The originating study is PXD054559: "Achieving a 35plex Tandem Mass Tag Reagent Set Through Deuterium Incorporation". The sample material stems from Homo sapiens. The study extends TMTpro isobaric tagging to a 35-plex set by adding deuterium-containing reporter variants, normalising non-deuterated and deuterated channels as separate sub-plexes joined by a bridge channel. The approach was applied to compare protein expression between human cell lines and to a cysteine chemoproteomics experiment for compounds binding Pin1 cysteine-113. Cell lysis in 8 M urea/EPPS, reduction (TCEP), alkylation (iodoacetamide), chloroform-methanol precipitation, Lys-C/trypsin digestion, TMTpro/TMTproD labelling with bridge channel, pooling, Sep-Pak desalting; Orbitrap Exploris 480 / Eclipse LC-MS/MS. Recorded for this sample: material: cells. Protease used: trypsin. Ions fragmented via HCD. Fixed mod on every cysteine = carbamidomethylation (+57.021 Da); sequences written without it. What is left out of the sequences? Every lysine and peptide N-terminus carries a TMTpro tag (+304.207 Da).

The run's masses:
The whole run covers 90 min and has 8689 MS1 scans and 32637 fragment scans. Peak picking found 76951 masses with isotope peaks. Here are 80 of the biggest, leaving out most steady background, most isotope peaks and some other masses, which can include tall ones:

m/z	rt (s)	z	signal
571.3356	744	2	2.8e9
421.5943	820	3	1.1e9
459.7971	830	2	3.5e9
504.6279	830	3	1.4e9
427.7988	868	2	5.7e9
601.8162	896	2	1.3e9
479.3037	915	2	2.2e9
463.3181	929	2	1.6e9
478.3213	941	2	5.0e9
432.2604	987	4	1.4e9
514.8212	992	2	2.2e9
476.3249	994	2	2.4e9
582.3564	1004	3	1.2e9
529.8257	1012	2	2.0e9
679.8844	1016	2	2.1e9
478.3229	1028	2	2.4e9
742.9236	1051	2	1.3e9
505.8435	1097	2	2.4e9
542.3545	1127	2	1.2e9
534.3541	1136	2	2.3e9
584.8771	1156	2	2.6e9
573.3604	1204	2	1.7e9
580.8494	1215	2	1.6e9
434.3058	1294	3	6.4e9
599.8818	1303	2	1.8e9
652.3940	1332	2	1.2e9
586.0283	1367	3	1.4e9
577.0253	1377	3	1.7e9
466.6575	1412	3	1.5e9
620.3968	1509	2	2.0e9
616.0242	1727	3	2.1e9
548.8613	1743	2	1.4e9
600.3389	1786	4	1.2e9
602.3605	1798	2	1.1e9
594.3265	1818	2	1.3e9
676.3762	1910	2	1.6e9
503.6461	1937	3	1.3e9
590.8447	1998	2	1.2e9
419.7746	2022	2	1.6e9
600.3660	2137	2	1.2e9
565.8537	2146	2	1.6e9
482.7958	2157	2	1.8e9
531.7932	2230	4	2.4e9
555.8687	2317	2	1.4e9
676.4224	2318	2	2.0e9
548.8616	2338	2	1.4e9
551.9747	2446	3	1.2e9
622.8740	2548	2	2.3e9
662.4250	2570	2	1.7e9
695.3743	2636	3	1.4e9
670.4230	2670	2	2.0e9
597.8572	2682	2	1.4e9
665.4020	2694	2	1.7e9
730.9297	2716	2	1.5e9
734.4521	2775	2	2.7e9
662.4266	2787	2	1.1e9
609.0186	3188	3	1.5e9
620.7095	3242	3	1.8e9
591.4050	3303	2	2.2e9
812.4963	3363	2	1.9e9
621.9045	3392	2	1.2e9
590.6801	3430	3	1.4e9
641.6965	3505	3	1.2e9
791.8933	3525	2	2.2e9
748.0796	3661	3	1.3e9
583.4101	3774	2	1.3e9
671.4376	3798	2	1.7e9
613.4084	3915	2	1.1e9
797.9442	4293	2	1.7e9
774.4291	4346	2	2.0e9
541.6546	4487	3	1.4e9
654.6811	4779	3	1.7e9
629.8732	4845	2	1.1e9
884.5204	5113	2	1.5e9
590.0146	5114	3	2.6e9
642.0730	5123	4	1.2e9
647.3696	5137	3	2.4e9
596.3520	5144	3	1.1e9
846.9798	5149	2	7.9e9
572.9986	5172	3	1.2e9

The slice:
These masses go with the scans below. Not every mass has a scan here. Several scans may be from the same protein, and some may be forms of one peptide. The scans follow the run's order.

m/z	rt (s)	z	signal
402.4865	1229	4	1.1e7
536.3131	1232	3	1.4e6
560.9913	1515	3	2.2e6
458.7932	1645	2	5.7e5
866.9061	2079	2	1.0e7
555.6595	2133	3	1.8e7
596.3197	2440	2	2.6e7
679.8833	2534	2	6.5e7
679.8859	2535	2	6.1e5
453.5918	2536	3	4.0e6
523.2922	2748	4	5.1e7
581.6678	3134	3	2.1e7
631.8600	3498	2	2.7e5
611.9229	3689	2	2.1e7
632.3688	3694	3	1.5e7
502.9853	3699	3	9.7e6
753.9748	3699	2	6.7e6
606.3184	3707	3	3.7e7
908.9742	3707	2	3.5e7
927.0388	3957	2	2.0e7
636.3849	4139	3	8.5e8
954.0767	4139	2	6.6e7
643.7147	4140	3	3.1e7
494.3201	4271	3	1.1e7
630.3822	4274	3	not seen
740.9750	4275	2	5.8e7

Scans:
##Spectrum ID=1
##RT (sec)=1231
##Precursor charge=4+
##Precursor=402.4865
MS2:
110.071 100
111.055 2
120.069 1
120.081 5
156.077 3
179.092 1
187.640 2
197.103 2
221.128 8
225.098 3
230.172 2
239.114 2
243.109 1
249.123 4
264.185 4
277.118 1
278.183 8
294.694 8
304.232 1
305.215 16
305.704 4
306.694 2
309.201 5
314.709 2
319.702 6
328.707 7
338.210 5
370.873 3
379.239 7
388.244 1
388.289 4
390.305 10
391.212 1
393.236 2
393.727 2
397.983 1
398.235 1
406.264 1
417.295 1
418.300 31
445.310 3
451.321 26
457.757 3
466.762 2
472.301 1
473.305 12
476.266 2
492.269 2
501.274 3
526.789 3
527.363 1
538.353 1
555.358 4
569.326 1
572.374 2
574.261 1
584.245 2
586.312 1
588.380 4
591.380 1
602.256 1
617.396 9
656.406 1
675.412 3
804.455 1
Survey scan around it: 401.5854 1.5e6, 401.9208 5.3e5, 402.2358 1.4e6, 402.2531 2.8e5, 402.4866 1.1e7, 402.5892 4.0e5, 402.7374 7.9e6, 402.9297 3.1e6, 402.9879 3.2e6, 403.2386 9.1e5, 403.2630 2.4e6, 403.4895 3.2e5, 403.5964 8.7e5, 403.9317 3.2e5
Peptide matches:
1) LHTFESHK, 99%
Annotated peaks: 110.071 (H immonium), 418.300 (b1), 451.321 (y1), 305.215 (cleaved tag), 390.305 (a1), 294.694 (y2++), 278.183 (b2++), 221.128 (internal TF-CO), 328.707 (b3++), 319.702 (b3-H2O++), 120.081 (F immonium), 338.210 (y3++), 555.358 (b2), 249.123 (internal TF), 588.380 (y2), 675.412 (y3), 225.098 (internal SH), 457.757 (b5-H2O++), 526.789 (y6++), 501.274 (b6-H2O++), 393.727 (y4-H2O++), 393.236 (b4-H2O++), 476.266 (y5++), 197.103 (internal SH-CO), 466.762 (b5++), 239.114 (internal HT), 586.312 (y7-H2O++), 527.363 (a2), 398.235 (precursor-H2O++++ isotope), 804.455 (y4), 277.118 (internal FE), 397.983 (precursor-H2O++++), 656.406 (b3)

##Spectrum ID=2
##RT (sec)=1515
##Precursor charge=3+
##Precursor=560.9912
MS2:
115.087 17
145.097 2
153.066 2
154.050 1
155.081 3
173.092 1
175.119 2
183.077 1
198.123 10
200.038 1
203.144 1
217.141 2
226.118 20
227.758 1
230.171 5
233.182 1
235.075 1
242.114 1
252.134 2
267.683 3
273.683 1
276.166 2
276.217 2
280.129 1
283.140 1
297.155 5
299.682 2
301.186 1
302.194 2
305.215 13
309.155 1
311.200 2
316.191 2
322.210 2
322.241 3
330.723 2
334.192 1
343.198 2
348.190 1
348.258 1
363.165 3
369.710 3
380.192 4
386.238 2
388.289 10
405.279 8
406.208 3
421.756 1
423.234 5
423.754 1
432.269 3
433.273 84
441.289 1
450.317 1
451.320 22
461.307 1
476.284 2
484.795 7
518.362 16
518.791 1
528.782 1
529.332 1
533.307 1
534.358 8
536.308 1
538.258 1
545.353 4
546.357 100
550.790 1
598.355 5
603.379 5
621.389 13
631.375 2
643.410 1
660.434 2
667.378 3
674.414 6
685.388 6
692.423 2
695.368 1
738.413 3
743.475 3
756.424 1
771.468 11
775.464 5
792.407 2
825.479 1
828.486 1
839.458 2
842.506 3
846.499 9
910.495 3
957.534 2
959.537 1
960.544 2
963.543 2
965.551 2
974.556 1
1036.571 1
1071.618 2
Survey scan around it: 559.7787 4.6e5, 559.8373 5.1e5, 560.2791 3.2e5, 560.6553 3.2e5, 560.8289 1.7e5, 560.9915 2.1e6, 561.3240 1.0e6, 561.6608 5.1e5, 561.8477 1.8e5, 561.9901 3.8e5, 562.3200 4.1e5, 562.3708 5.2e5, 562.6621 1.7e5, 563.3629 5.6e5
Peptide matches: unassigned

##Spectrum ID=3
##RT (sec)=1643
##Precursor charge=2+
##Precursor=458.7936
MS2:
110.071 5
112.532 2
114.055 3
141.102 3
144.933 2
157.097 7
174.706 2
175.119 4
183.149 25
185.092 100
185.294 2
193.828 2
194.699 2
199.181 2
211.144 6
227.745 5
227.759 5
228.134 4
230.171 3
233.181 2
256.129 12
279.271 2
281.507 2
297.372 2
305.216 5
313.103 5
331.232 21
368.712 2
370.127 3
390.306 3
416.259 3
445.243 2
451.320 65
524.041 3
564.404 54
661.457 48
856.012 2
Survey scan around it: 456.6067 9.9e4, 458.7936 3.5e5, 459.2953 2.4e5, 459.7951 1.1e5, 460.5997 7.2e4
Peptide matches: no reliable match

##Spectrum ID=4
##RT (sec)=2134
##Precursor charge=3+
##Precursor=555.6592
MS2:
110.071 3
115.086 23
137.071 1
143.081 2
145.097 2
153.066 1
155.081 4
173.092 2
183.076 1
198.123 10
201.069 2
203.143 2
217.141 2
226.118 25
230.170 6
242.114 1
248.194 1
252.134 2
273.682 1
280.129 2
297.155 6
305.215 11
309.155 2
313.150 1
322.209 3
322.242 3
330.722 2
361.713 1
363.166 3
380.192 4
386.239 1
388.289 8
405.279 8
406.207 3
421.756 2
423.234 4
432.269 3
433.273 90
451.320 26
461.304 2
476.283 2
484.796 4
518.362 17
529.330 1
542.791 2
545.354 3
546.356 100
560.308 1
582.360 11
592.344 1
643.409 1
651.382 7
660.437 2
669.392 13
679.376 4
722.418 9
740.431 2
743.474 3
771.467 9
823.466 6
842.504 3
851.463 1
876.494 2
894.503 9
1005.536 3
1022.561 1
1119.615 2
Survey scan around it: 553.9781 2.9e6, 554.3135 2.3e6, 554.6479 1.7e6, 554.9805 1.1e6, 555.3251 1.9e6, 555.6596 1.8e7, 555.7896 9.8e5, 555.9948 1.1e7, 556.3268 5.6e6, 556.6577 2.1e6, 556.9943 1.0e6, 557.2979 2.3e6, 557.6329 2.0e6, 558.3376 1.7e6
Peptide matches: unassigned

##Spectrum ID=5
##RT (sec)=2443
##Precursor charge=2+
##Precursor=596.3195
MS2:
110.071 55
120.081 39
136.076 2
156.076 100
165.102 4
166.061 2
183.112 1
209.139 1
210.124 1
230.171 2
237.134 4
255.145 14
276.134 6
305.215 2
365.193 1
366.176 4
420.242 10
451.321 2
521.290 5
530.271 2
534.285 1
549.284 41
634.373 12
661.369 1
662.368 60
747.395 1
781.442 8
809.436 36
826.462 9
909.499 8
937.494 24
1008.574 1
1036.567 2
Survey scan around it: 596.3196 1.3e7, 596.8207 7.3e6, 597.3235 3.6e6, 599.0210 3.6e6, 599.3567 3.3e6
Peptide matches:
1) DEIFQVH, 99%
Annotated peaks: 156.076 (y1), 662.368 (b3), 110.071 (H immonium), 549.284 (b2), 120.081 (F immonium), 809.436 (b4), 937.494 (b5), 255.145 (y2), 634.373 (a3), 420.242 (b1), 909.499 (a5), 781.442 (a4), 276.134 (internal FQ), 521.290 (a2), 366.176 (y3-NH3), 237.134 (y2-H2O), 1036.567 (b6), 530.271 (y4), 305.215 (cleaved tag), 365.193 (y3-H2O), 1008.574 (a6)

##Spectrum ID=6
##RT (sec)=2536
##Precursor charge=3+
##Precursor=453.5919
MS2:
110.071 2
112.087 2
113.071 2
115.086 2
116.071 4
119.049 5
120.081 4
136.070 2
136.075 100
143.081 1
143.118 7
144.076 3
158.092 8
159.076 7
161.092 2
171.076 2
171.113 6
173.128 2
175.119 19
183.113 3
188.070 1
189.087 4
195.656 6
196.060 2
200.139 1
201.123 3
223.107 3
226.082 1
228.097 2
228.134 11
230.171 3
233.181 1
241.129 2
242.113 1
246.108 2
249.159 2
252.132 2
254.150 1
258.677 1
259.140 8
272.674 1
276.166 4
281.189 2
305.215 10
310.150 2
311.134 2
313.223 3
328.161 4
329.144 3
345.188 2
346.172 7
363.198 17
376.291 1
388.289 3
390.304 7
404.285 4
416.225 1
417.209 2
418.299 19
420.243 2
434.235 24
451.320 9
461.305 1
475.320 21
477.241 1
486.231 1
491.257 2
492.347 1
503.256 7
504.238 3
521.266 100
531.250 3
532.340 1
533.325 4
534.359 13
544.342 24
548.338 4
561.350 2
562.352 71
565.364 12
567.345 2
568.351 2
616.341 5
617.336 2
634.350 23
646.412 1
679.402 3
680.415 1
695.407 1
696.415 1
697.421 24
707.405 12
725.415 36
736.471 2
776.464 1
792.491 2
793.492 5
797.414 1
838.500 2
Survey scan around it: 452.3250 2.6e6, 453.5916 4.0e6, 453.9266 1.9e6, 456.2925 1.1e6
Peptide matches:
1) IGSYLSASTR, 99%
Annotated peaks: 136.075 (Y immonium), 521.266 (y5), 562.352 (b3), 725.415 (b4), 434.235 (y4), 697.421 (a4), 544.342 (b3-H2O), 634.350 (y6), 475.320 (b2), 175.119 (y1), 418.299 (b1), 363.198 (y3), 534.359 (a3), 707.405 (b4-H2O), 305.215 (cleaved tag), 158.092 (y1-NH3), 259.140 (y2-NH3), 159.076 (internal SA), 346.172 (y3-NH3), 503.256 (y5-H2O), 390.304 (a1), 616.341 (y6-H2O), 276.166 (y2), 189.087 (internal ST), 504.238 (y5-NH3), 183.113 (internal LS-H2O), 201.123 (internal LS), 345.188 (y3-H2O), 173.128 (internal LS-CO), 112.087 (R-NH3 immonium), 171.076 (internal ST-H2O), 228.097 (internal SAS-H2O), 252.132 (y5-H2O++), 246.108 (internal SAS), 161.092 (internal ST-CO), 417.209 (y4-NH3), 838.500 (b5), 797.414 (y7), 416.225 (y4-H2O)

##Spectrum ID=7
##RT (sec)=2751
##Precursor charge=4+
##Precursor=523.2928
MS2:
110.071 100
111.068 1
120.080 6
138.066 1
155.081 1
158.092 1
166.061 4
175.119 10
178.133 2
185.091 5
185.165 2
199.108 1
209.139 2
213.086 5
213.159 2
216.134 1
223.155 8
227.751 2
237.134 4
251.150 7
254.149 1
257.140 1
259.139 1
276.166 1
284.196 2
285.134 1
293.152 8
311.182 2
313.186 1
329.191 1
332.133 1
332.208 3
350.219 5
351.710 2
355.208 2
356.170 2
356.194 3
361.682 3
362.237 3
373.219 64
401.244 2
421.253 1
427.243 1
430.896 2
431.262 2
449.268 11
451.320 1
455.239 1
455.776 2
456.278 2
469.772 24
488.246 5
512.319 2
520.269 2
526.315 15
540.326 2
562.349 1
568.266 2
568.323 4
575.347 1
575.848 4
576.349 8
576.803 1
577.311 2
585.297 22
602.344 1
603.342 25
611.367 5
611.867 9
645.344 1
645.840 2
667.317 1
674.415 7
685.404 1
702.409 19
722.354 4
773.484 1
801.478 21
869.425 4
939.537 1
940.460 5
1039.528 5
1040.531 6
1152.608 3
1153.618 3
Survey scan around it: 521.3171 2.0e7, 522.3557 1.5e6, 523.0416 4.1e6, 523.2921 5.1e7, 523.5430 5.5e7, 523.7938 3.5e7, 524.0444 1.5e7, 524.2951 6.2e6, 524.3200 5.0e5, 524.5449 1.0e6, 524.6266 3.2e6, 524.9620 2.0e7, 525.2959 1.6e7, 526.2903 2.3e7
Peptide matches:
1) GSPGVVHLVAFHPDPTR, 99%
Annotated peaks: 110.071 (H immonium), 373.219 (y3), 603.342 (b4), 469.772 (b7++), 585.297 (y5), 801.478 (b6), 702.409 (b5), 526.315 (b8++), 449.268 (b2), 175.119 (y1), 223.155 (internal HL-CO), 293.152 (y5++), 674.415 (a5), 251.150 (internal HL), 1040.531 (y9 isotope), 120.080 (F immonium), 488.246 (y4), 213.086 (internal PD), 611.367 (b10++), 185.091 (internal SP), 350.219 (internal VHL), 1039.528 (y9), 940.460 (y8), 722.354 (y6), 237.134 (internal VH), 575.848 (b9++), 869.425 (y7), 356.194 (y3-NH3), 362.237 (b1), 1153.618 (y10 isotope), 361.682 (y6++), 1152.608 (y10), 356.170 (internal AFH), 213.159 (internal LV), 568.266 (y5-NH3), 355.208 (y3-H2O), 209.139 (internal VH-CO), 520.269 (y9++), 431.262 (b2-H2O), 185.165 (internal LV-CO), 284.196 (internal LVA), 254.149 (internal PGV), 455.239 (internal VAFH), 158.092 (y1-NH3), 421.253 (internal HLVA), 285.134 (internal FH), 276.166 (y2), 199.108 (internal PT), 257.140 (internal FH-CO), 773.484 (a6), 575.347 (a4), 259.139 (y2-NH3), 155.081 (internal PG), 645.344 (y11++)

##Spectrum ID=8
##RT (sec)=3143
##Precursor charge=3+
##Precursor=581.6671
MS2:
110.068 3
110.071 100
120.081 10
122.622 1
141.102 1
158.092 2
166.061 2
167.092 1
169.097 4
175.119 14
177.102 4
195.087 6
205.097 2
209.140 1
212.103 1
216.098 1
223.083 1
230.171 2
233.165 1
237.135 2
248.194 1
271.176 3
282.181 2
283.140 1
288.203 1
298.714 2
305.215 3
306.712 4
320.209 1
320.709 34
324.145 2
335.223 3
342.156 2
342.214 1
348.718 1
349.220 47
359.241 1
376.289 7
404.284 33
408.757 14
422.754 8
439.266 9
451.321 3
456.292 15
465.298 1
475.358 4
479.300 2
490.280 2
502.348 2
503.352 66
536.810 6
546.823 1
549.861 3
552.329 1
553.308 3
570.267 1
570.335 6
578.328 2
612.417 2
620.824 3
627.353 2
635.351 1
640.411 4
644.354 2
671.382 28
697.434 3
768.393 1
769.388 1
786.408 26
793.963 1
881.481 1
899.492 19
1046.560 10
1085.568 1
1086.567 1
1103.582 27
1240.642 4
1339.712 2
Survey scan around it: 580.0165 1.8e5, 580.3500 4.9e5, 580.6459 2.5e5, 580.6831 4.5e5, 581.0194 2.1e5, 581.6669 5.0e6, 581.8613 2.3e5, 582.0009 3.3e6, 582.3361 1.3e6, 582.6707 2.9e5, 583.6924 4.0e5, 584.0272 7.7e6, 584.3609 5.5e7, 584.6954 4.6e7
Peptide matches:
1) VVHGFLDTNPAIR, 99%
Annotated peaks: 110.071 (H immonium), 503.352 (b2), 349.220 (b4++), 320.709 (b3++), 404.284 (b1), 671.382 (y6), 1103.582 (y10), 786.408 (y7), 899.492 (y8), 456.292 (y4), 175.119 (y1), 1046.560 (y9), 120.081 (F immonium), 439.266 (y4-NH3), 422.754 (b5++), 376.289 (a1), 195.087 (internal HG), 570.335 (y5), 536.810 (b7++), 177.102 (internal GF-CO), 640.411 (b3), 1240.642 (y11), 475.358 (a2), 169.097 (internal PA), 620.824 (y11++), 553.308 (y5-NH3), 697.434 (b4), 305.215 (cleaved tag), 271.176 (y2-NH3), 644.354 (b9++), 237.135 (internal VH), 578.328 (b8-H2O++), 205.097 (internal GF), 282.181 (internal PAI), 342.156 (internal HGF), 158.092 (y1-NH3), 1339.712 (y12), 479.300 (b6++), 612.417 (a3), 1086.567 (y10-NH3), 288.203 (y2), 769.388 (y7-NH3), 635.351 (b9-H2O++), 212.103 (internal NP), 359.241 (y3), 881.481 (y8-H2O), 768.393 (y7-H2O), 1085.568 (y10-H2O), 141.102 (internal PA-CO), 167.092 (internal HG-CO), 283.140 (internal NPA), 209.140 (internal VH-CO), 216.098 (internal TN), 342.214 (y3-NH3)

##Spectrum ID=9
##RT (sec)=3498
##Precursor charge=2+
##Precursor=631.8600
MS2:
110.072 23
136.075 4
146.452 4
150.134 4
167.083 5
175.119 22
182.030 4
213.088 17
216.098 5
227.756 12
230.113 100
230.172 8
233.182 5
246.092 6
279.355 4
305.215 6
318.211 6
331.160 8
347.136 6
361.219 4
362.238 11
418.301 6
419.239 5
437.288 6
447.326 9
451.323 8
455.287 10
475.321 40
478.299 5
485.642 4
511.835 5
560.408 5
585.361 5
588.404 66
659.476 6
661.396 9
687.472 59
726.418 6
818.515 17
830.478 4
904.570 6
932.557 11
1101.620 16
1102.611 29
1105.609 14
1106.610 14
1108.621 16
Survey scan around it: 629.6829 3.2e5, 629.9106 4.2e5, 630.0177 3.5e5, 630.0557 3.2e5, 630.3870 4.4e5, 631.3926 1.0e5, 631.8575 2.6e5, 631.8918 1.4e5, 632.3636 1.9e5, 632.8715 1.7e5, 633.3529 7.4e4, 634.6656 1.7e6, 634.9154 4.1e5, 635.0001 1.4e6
Peptide matches:
1) GILVMNTPN, 99%
Annotated peaks: 230.113 (y2), 588.404 (b3), 687.472 (b4), 475.321 (b2), 213.088 (y2-NH3), 818.515 (b5), 362.238 (b1), 932.557 (b6), 447.326 (a2), 331.160 (y3), 305.215 (cleaved tag), 246.092 (internal MN), 347.136 (internal MNT), 659.476 (a4), 216.098 (internal NT), 560.408 (a3)

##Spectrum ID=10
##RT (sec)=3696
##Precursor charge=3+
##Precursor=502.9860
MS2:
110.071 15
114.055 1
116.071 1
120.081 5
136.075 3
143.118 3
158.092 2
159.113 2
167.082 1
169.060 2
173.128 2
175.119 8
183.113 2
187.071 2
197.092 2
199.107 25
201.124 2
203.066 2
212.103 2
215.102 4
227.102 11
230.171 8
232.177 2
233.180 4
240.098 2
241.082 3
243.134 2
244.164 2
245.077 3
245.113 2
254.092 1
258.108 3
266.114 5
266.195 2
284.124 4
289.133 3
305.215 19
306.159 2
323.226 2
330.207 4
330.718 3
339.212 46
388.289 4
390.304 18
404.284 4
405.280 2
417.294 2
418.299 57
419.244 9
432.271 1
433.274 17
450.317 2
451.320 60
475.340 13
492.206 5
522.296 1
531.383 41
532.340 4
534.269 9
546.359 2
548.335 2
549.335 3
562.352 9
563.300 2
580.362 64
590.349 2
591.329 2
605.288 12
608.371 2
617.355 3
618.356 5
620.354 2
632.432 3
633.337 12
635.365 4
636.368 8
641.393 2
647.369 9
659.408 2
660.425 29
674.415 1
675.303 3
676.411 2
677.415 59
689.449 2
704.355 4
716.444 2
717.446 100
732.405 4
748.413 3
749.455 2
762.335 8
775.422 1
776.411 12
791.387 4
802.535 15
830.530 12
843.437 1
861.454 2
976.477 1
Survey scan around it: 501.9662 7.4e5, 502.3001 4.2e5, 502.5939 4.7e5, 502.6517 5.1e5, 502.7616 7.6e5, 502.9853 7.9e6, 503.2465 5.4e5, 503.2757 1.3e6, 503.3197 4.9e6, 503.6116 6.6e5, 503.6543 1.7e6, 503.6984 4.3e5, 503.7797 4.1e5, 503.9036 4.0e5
Peptide matches:
1) LIEGLPEK, 99%
Annotated peaks: 717.446 (b4), 580.362 (y2), 451.320 (y1), 677.415 (y3), 418.299 (b1), 339.212 (y3++), 531.383 (b2), 660.425 (b3), 199.107 (internal PE-CO), 305.215 (cleaved tag), 390.304 (a1), 802.535 (a5), 830.530 (b5), 227.102 (internal PE), 562.352 (y2-H2O), 330.207 (y3-H2O++), 632.432 (a3), 689.449 (a4), 169.060 (internal EG-H2O), 187.071 (internal EG), 243.134 (internal IE), 659.408 (y3-H2O)

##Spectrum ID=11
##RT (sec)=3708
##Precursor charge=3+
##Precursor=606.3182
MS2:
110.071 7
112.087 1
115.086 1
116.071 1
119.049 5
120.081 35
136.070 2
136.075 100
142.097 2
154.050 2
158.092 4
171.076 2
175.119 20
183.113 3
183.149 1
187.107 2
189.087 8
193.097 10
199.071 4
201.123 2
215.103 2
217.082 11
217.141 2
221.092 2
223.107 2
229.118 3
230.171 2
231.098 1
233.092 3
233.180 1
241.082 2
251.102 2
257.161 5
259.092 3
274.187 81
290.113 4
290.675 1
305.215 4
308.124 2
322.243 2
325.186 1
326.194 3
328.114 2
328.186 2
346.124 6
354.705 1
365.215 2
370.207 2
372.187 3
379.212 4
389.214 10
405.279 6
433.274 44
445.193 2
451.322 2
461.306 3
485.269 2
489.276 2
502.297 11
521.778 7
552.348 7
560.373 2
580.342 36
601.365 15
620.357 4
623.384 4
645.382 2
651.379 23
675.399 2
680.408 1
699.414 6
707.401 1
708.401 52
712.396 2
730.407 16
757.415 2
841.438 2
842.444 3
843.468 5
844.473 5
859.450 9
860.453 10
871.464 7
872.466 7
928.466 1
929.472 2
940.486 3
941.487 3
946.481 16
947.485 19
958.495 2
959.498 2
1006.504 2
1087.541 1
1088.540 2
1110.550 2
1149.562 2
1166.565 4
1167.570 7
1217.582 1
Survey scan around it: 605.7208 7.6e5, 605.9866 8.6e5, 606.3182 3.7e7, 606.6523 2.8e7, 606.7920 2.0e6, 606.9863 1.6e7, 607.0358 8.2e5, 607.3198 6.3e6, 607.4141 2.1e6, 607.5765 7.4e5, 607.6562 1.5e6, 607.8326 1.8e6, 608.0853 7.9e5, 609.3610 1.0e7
Peptide matches:
1) QFAGYSEEVLDVR, 99%
Annotated peaks: 136.075 (Y immonium), 274.187 (y2), 708.401 (b4), 433.274 (b1), 580.342 (b2), 120.081 (F immonium), 651.379 (b3), 175.119 (y1), 947.485 (y8 isotope), 946.481 (y8), 730.407 (y6), 601.365 (y5), 217.082 (internal SE), 502.297 (y4), 193.097 (internal GY-CO), 860.453 (y7 isotope), 389.214 (y3), 859.450 (y7), 189.087 (internal SE-CO), 872.466 (b5 isotope), 552.348 (a2), 871.464 (b5), 346.124 (internal SEE), 405.279 (a1), 844.473 (a5 isotope), 843.468 (a5), 257.161 (y2-NH3), 199.071 (internal SE-H2O), 623.384 (a3), 158.092 (y1-NH3), 290.113 (internal GYS-H2O), 1166.565 (y10), 305.215 (cleaved tag), 941.487 (b6-H2O isotope), 259.092 (internal EE), 233.092 (internal YS-H2O), 940.486 (b6-H2O), 229.118 (internal EV), 372.187 (y3-NH3), 959.498 (b6 isotope), 251.102 (internal YS), 712.396 (y6-H2O), 201.123 (internal EV-CO), 841.438 (y7-H2O), 241.082 (internal EE-H2O), 958.495 (b6), 187.107 (internal DV-CO), 328.186 (internal VLD), 328.114 (internal SEE-H2O), 221.092 (internal GY), 308.124 (internal GYS), 223.107 (internal YS-CO), 215.103 (internal DV), 445.193 (internal SEEV), 485.269 (y4-NH3), 680.408 (a4), 928.466 (y8-H2O), 1087.541 (b7), 231.098 (internal EE-CO), 112.087 (R-NH3 immonium)

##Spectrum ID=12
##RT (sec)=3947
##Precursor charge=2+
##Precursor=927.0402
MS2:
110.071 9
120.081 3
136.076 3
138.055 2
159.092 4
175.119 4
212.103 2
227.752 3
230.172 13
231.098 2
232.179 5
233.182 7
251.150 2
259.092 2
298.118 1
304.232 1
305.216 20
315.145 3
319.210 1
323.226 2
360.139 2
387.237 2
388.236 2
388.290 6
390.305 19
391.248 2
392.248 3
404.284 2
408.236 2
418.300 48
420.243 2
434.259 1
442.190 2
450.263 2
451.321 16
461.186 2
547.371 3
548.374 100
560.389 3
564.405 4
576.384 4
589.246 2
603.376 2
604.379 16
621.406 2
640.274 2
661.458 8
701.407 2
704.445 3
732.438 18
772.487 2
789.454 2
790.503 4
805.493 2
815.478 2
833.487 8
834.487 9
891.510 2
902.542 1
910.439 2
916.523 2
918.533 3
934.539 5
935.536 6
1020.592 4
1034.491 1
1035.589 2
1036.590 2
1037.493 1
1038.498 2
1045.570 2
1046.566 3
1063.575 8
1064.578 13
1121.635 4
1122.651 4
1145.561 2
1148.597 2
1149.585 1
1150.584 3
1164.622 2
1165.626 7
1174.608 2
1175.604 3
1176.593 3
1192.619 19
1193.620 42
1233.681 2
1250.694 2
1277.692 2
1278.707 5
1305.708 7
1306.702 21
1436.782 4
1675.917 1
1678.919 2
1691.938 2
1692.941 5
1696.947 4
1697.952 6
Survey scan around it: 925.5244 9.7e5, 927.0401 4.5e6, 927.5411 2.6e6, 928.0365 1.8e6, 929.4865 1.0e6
Peptide matches:
1) LWQTTEEIPK, 99%
Annotated peaks: 548.374 (y2), 418.300 (b1), 305.216 (cleaved tag), 390.305 (a1), 1192.619 (b7), 732.438 (b3), 604.379 (b2), 451.321 (y1), 1063.575 (b6), 661.458 (y3), 833.487 (b4), 1305.708 (b8), 935.536 (b5 isotope), 934.539 (b5), 576.384 (a2), 790.503 (y4), 159.092 (W immonium), 1020.592 (y6), 1121.635 (y7), 918.533 (precursor-NH3++), 1046.566 (b6-H2O isotope), 315.145 (internal WQ), 704.445 (a3), 815.478 (b4-H2O), 1045.570 (b6-H2O), 916.523 (b5-H2O), 461.186 (internal TTEE), 360.139 (internal TEE), 1164.622 (a7), 259.092 (internal EE), 231.098 (internal TE), 772.487 (y4-H2O), 1174.608 (b7-H2O), 805.493 (a4)

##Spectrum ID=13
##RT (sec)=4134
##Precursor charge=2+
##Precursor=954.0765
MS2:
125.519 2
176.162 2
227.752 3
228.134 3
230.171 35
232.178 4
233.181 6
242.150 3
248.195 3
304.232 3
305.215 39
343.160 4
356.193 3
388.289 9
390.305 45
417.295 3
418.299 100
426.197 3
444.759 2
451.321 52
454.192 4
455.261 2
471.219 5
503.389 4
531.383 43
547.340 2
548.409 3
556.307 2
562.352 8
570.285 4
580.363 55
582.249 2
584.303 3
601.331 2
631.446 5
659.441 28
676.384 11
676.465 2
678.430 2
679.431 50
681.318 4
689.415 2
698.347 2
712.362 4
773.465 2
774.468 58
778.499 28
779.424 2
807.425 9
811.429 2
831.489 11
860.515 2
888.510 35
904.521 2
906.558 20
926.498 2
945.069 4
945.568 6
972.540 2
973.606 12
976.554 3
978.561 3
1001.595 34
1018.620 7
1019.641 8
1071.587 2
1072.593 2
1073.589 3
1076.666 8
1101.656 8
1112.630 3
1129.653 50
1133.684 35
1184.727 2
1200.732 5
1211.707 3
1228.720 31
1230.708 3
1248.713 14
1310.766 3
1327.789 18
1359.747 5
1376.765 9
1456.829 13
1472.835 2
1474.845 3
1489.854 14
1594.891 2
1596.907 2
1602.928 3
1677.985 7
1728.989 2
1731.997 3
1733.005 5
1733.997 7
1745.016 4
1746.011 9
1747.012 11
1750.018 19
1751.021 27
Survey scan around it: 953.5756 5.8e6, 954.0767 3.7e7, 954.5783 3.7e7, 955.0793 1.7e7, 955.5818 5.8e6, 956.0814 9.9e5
Peptide matches:
1) ILQDGGLQVVEK, 99%
Annotated peaks: 418.299 (b1), 774.468 (b4), 580.363 (y2), 451.321 (y1), 1129.653 (b8), 679.431 (y3), 390.305 (a1), 531.383 (b2), 305.215 (cleaved tag), 888.510 (b6), 1133.684 (y8), 1001.595 (b7), 1228.720 (b9), 778.499 (y4), 659.441 (b3), 906.558 (y5), 1327.789 (b10), 1248.713 (y9), 1489.854 (y11), 1456.829 (b11), 973.606 (a7), 831.489 (b5), 1376.765 (y10), 1019.641 (y6), 562.352 (y2-H2O), 1076.666 (y7), 1101.656 (a8), 945.568 (precursor-NH3++), 1359.747 (y10-NH3), 631.446 (a3), 1200.732 (a9), 945.069 (precursor-H2O++), 503.389 (a2), 343.160 (internal DGGL), 356.193 (internal GGLQ), 1112.630 (b8-NH3), 242.150 (internal LQ), 228.134 (internal QV), 1230.708 (y9-H2O), 1310.766 (b10-NH3), 860.515 (a6), 1472.835 (y11-NH3)

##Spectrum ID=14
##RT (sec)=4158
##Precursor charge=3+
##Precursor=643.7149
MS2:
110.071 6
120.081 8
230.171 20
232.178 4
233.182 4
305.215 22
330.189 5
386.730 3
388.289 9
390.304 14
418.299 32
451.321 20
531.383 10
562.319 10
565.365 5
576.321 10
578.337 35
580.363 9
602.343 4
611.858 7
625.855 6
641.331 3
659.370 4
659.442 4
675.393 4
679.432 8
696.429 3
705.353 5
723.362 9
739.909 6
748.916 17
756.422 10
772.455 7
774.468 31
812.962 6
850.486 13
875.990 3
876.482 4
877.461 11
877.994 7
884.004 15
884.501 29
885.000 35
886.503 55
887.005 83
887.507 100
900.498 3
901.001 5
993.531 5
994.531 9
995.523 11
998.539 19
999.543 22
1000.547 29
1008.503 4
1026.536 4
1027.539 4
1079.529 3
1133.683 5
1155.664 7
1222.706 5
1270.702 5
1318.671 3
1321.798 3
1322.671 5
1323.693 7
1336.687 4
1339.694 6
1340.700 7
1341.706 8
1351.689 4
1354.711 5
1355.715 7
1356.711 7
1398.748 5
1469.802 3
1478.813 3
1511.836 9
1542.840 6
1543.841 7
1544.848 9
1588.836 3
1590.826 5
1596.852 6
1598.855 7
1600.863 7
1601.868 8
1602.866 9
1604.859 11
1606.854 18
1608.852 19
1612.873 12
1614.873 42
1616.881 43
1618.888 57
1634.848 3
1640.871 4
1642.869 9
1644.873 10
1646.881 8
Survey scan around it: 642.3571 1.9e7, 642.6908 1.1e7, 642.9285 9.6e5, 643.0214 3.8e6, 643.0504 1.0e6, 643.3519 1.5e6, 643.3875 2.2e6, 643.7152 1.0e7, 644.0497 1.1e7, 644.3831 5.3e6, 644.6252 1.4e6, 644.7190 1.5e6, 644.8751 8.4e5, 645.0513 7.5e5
Peptide matches: no peptide assigned

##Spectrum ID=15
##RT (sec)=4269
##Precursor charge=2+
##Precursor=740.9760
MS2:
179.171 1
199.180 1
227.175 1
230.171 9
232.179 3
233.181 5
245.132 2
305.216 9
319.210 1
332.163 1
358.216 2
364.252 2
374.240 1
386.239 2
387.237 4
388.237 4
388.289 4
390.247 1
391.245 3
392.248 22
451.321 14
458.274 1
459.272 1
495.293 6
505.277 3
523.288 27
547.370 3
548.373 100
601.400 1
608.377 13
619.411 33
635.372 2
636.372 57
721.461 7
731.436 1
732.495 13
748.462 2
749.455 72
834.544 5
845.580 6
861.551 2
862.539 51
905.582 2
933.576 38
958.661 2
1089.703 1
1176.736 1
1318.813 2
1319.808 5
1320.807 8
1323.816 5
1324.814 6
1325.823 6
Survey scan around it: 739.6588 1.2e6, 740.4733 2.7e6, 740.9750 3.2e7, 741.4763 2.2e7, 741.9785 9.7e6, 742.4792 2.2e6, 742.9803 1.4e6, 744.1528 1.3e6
Peptide matches:
1) SMLLLAPK, 99%
Annotated peaks: 548.373 (y2), 749.455 (b4), 636.372 (b3), 862.539 (b5), 933.576 (b6), 619.411 (y3), 523.288 (b2), 392.248 (b1), 451.321 (y1), 732.495 (y4), 608.377 (a3), 305.216 (cleaved tag), 721.461 (a4), 845.580 (y5), 495.293 (a2), 834.544 (a5), 505.277 (b2-H2O), 358.216 (internal MLL), 958.661 (y6), 364.252 (a1), 905.582 (a6), 245.132 (internal ML), 601.400 (y3-H2O), 227.175 (internal LL), 1089.703 (y7), 199.180 (internal LL-CO)

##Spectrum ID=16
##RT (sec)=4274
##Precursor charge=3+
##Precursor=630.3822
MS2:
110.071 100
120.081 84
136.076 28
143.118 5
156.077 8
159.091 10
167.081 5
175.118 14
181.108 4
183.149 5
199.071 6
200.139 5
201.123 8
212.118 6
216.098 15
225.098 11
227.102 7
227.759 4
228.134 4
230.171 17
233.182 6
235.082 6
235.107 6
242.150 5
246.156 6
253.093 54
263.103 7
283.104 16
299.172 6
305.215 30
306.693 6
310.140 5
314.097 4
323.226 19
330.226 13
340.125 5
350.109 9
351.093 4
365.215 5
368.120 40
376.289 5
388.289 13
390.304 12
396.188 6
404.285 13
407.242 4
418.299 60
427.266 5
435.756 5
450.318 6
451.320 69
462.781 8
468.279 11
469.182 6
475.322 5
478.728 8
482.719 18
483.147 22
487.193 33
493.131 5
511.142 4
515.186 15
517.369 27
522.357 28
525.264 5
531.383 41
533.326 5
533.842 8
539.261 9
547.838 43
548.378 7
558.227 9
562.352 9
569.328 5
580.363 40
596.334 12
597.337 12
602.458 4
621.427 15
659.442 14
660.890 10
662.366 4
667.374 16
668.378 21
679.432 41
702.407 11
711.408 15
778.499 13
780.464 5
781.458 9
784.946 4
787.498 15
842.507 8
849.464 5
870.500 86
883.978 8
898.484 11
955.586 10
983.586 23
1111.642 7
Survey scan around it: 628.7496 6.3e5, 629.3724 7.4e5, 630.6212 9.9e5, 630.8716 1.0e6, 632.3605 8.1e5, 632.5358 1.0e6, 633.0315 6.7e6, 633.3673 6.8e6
Relative to scan 13, this peptide measures about 18.01 Da lighter. The peaks in common include that scan's b1, b2, b3, y1, y2, y3 and y4. Shifted by that mass: scan 13's b6 to 870.500, b7 to 983.586, b8 to 1111.642.
Peptide matches:
1) ILQD[Dehydrated]GGLQVVEK, 85%
2) none of these, 15%
Annotated peaks: 870.500 (b6), 451.320 (y1), 418.299 (b1), 679.432 (y3), 531.383 (b2), 580.363 (y2), 305.215 (cleaved tag), 983.586 (b7), 283.104 (internal QD[Dehydrated]G), 659.442 (b3), 778.499 (y4), 390.304 (a1), 955.586 (a7), 562.352 (y2-H2O), 842.507 (a6), 1111.642 (b8), 396.188 (internal LQD[Dehydrated]G), 299.172 (internal GLQ), 340.125 (internal QD[Dehydrated]GG), 228.134 (internal GGL)

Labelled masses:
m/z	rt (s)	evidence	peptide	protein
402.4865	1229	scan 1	LHTFESHK	RBBP7
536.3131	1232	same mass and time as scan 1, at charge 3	LHTFESHK	RBBP7
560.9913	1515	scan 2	unassigned	-
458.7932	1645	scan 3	unassigned	-
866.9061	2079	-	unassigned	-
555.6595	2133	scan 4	unassigned	-
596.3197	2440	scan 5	DEIFQVH	RBBP7
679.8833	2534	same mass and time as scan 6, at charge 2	IGSYLSASTR	SCYL1
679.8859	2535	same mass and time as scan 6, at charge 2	IGSYLSASTR	SCYL1
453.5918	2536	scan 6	IGSYLSASTR	SCYL1
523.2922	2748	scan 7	GSPGVVHLVAFHPDPTR	TBL3
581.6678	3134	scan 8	VVHGFLDTNPAIR	SCYL1
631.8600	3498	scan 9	GILVMNTPN	PHGDH
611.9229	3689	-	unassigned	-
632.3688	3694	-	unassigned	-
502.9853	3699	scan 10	LIEGLPEK	MRPL37
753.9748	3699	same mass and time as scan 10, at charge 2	LIEGLPEK	MRPL37
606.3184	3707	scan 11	QFAGYSEEVLDVR	TBL3
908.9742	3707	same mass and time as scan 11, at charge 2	QFAGYSEEVLDVR	TBL3
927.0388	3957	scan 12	LWQTTEEIPK	MRPL37
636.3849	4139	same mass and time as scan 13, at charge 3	ILQDGGLQVVEK	PHGDH
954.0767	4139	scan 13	ILQDGGLQVVEK	PHGDH
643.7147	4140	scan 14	unassigned	-
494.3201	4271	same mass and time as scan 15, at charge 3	SMLLLAPK	SCYL1
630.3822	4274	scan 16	ILQD[Dehydrated]GGLQVVEK	PHGDH
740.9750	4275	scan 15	SMLLLAPK	SCYL1

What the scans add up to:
- Scans 1 and 5: 2 peptides of Histone-binding protein RBBP7 (RBBP7, Q16576). These scans cover residues 309-323 of its 425 residues.
- Scans 6, 8 and 15: 3 peptides of N-terminal kinase-like protein (SCYL1, Q96KG9). These scans cover residues 393-405, 411-418 and 455-464 of its 808 residues.
- Scans 7 and 11: 2 peptides of Transducin beta-like protein 3 (TBL3, Q12788). These scans cover residues 149-165 and 329-341 of its 808 residues.
- Scans 9, 13 and 16: 2 peptides of D-3-phosphoglycerate dehydrogenase (PHGDH, O43175). These scans cover residues 22-33 and 92-100 of its 533 residues.
- Scans 10 and 12: 2 peptides of Large ribosomal subunit protein mL37 (MRPL37, Q9BZE1). These scans cover residues 128-135 and 163-172 of its 423 residues.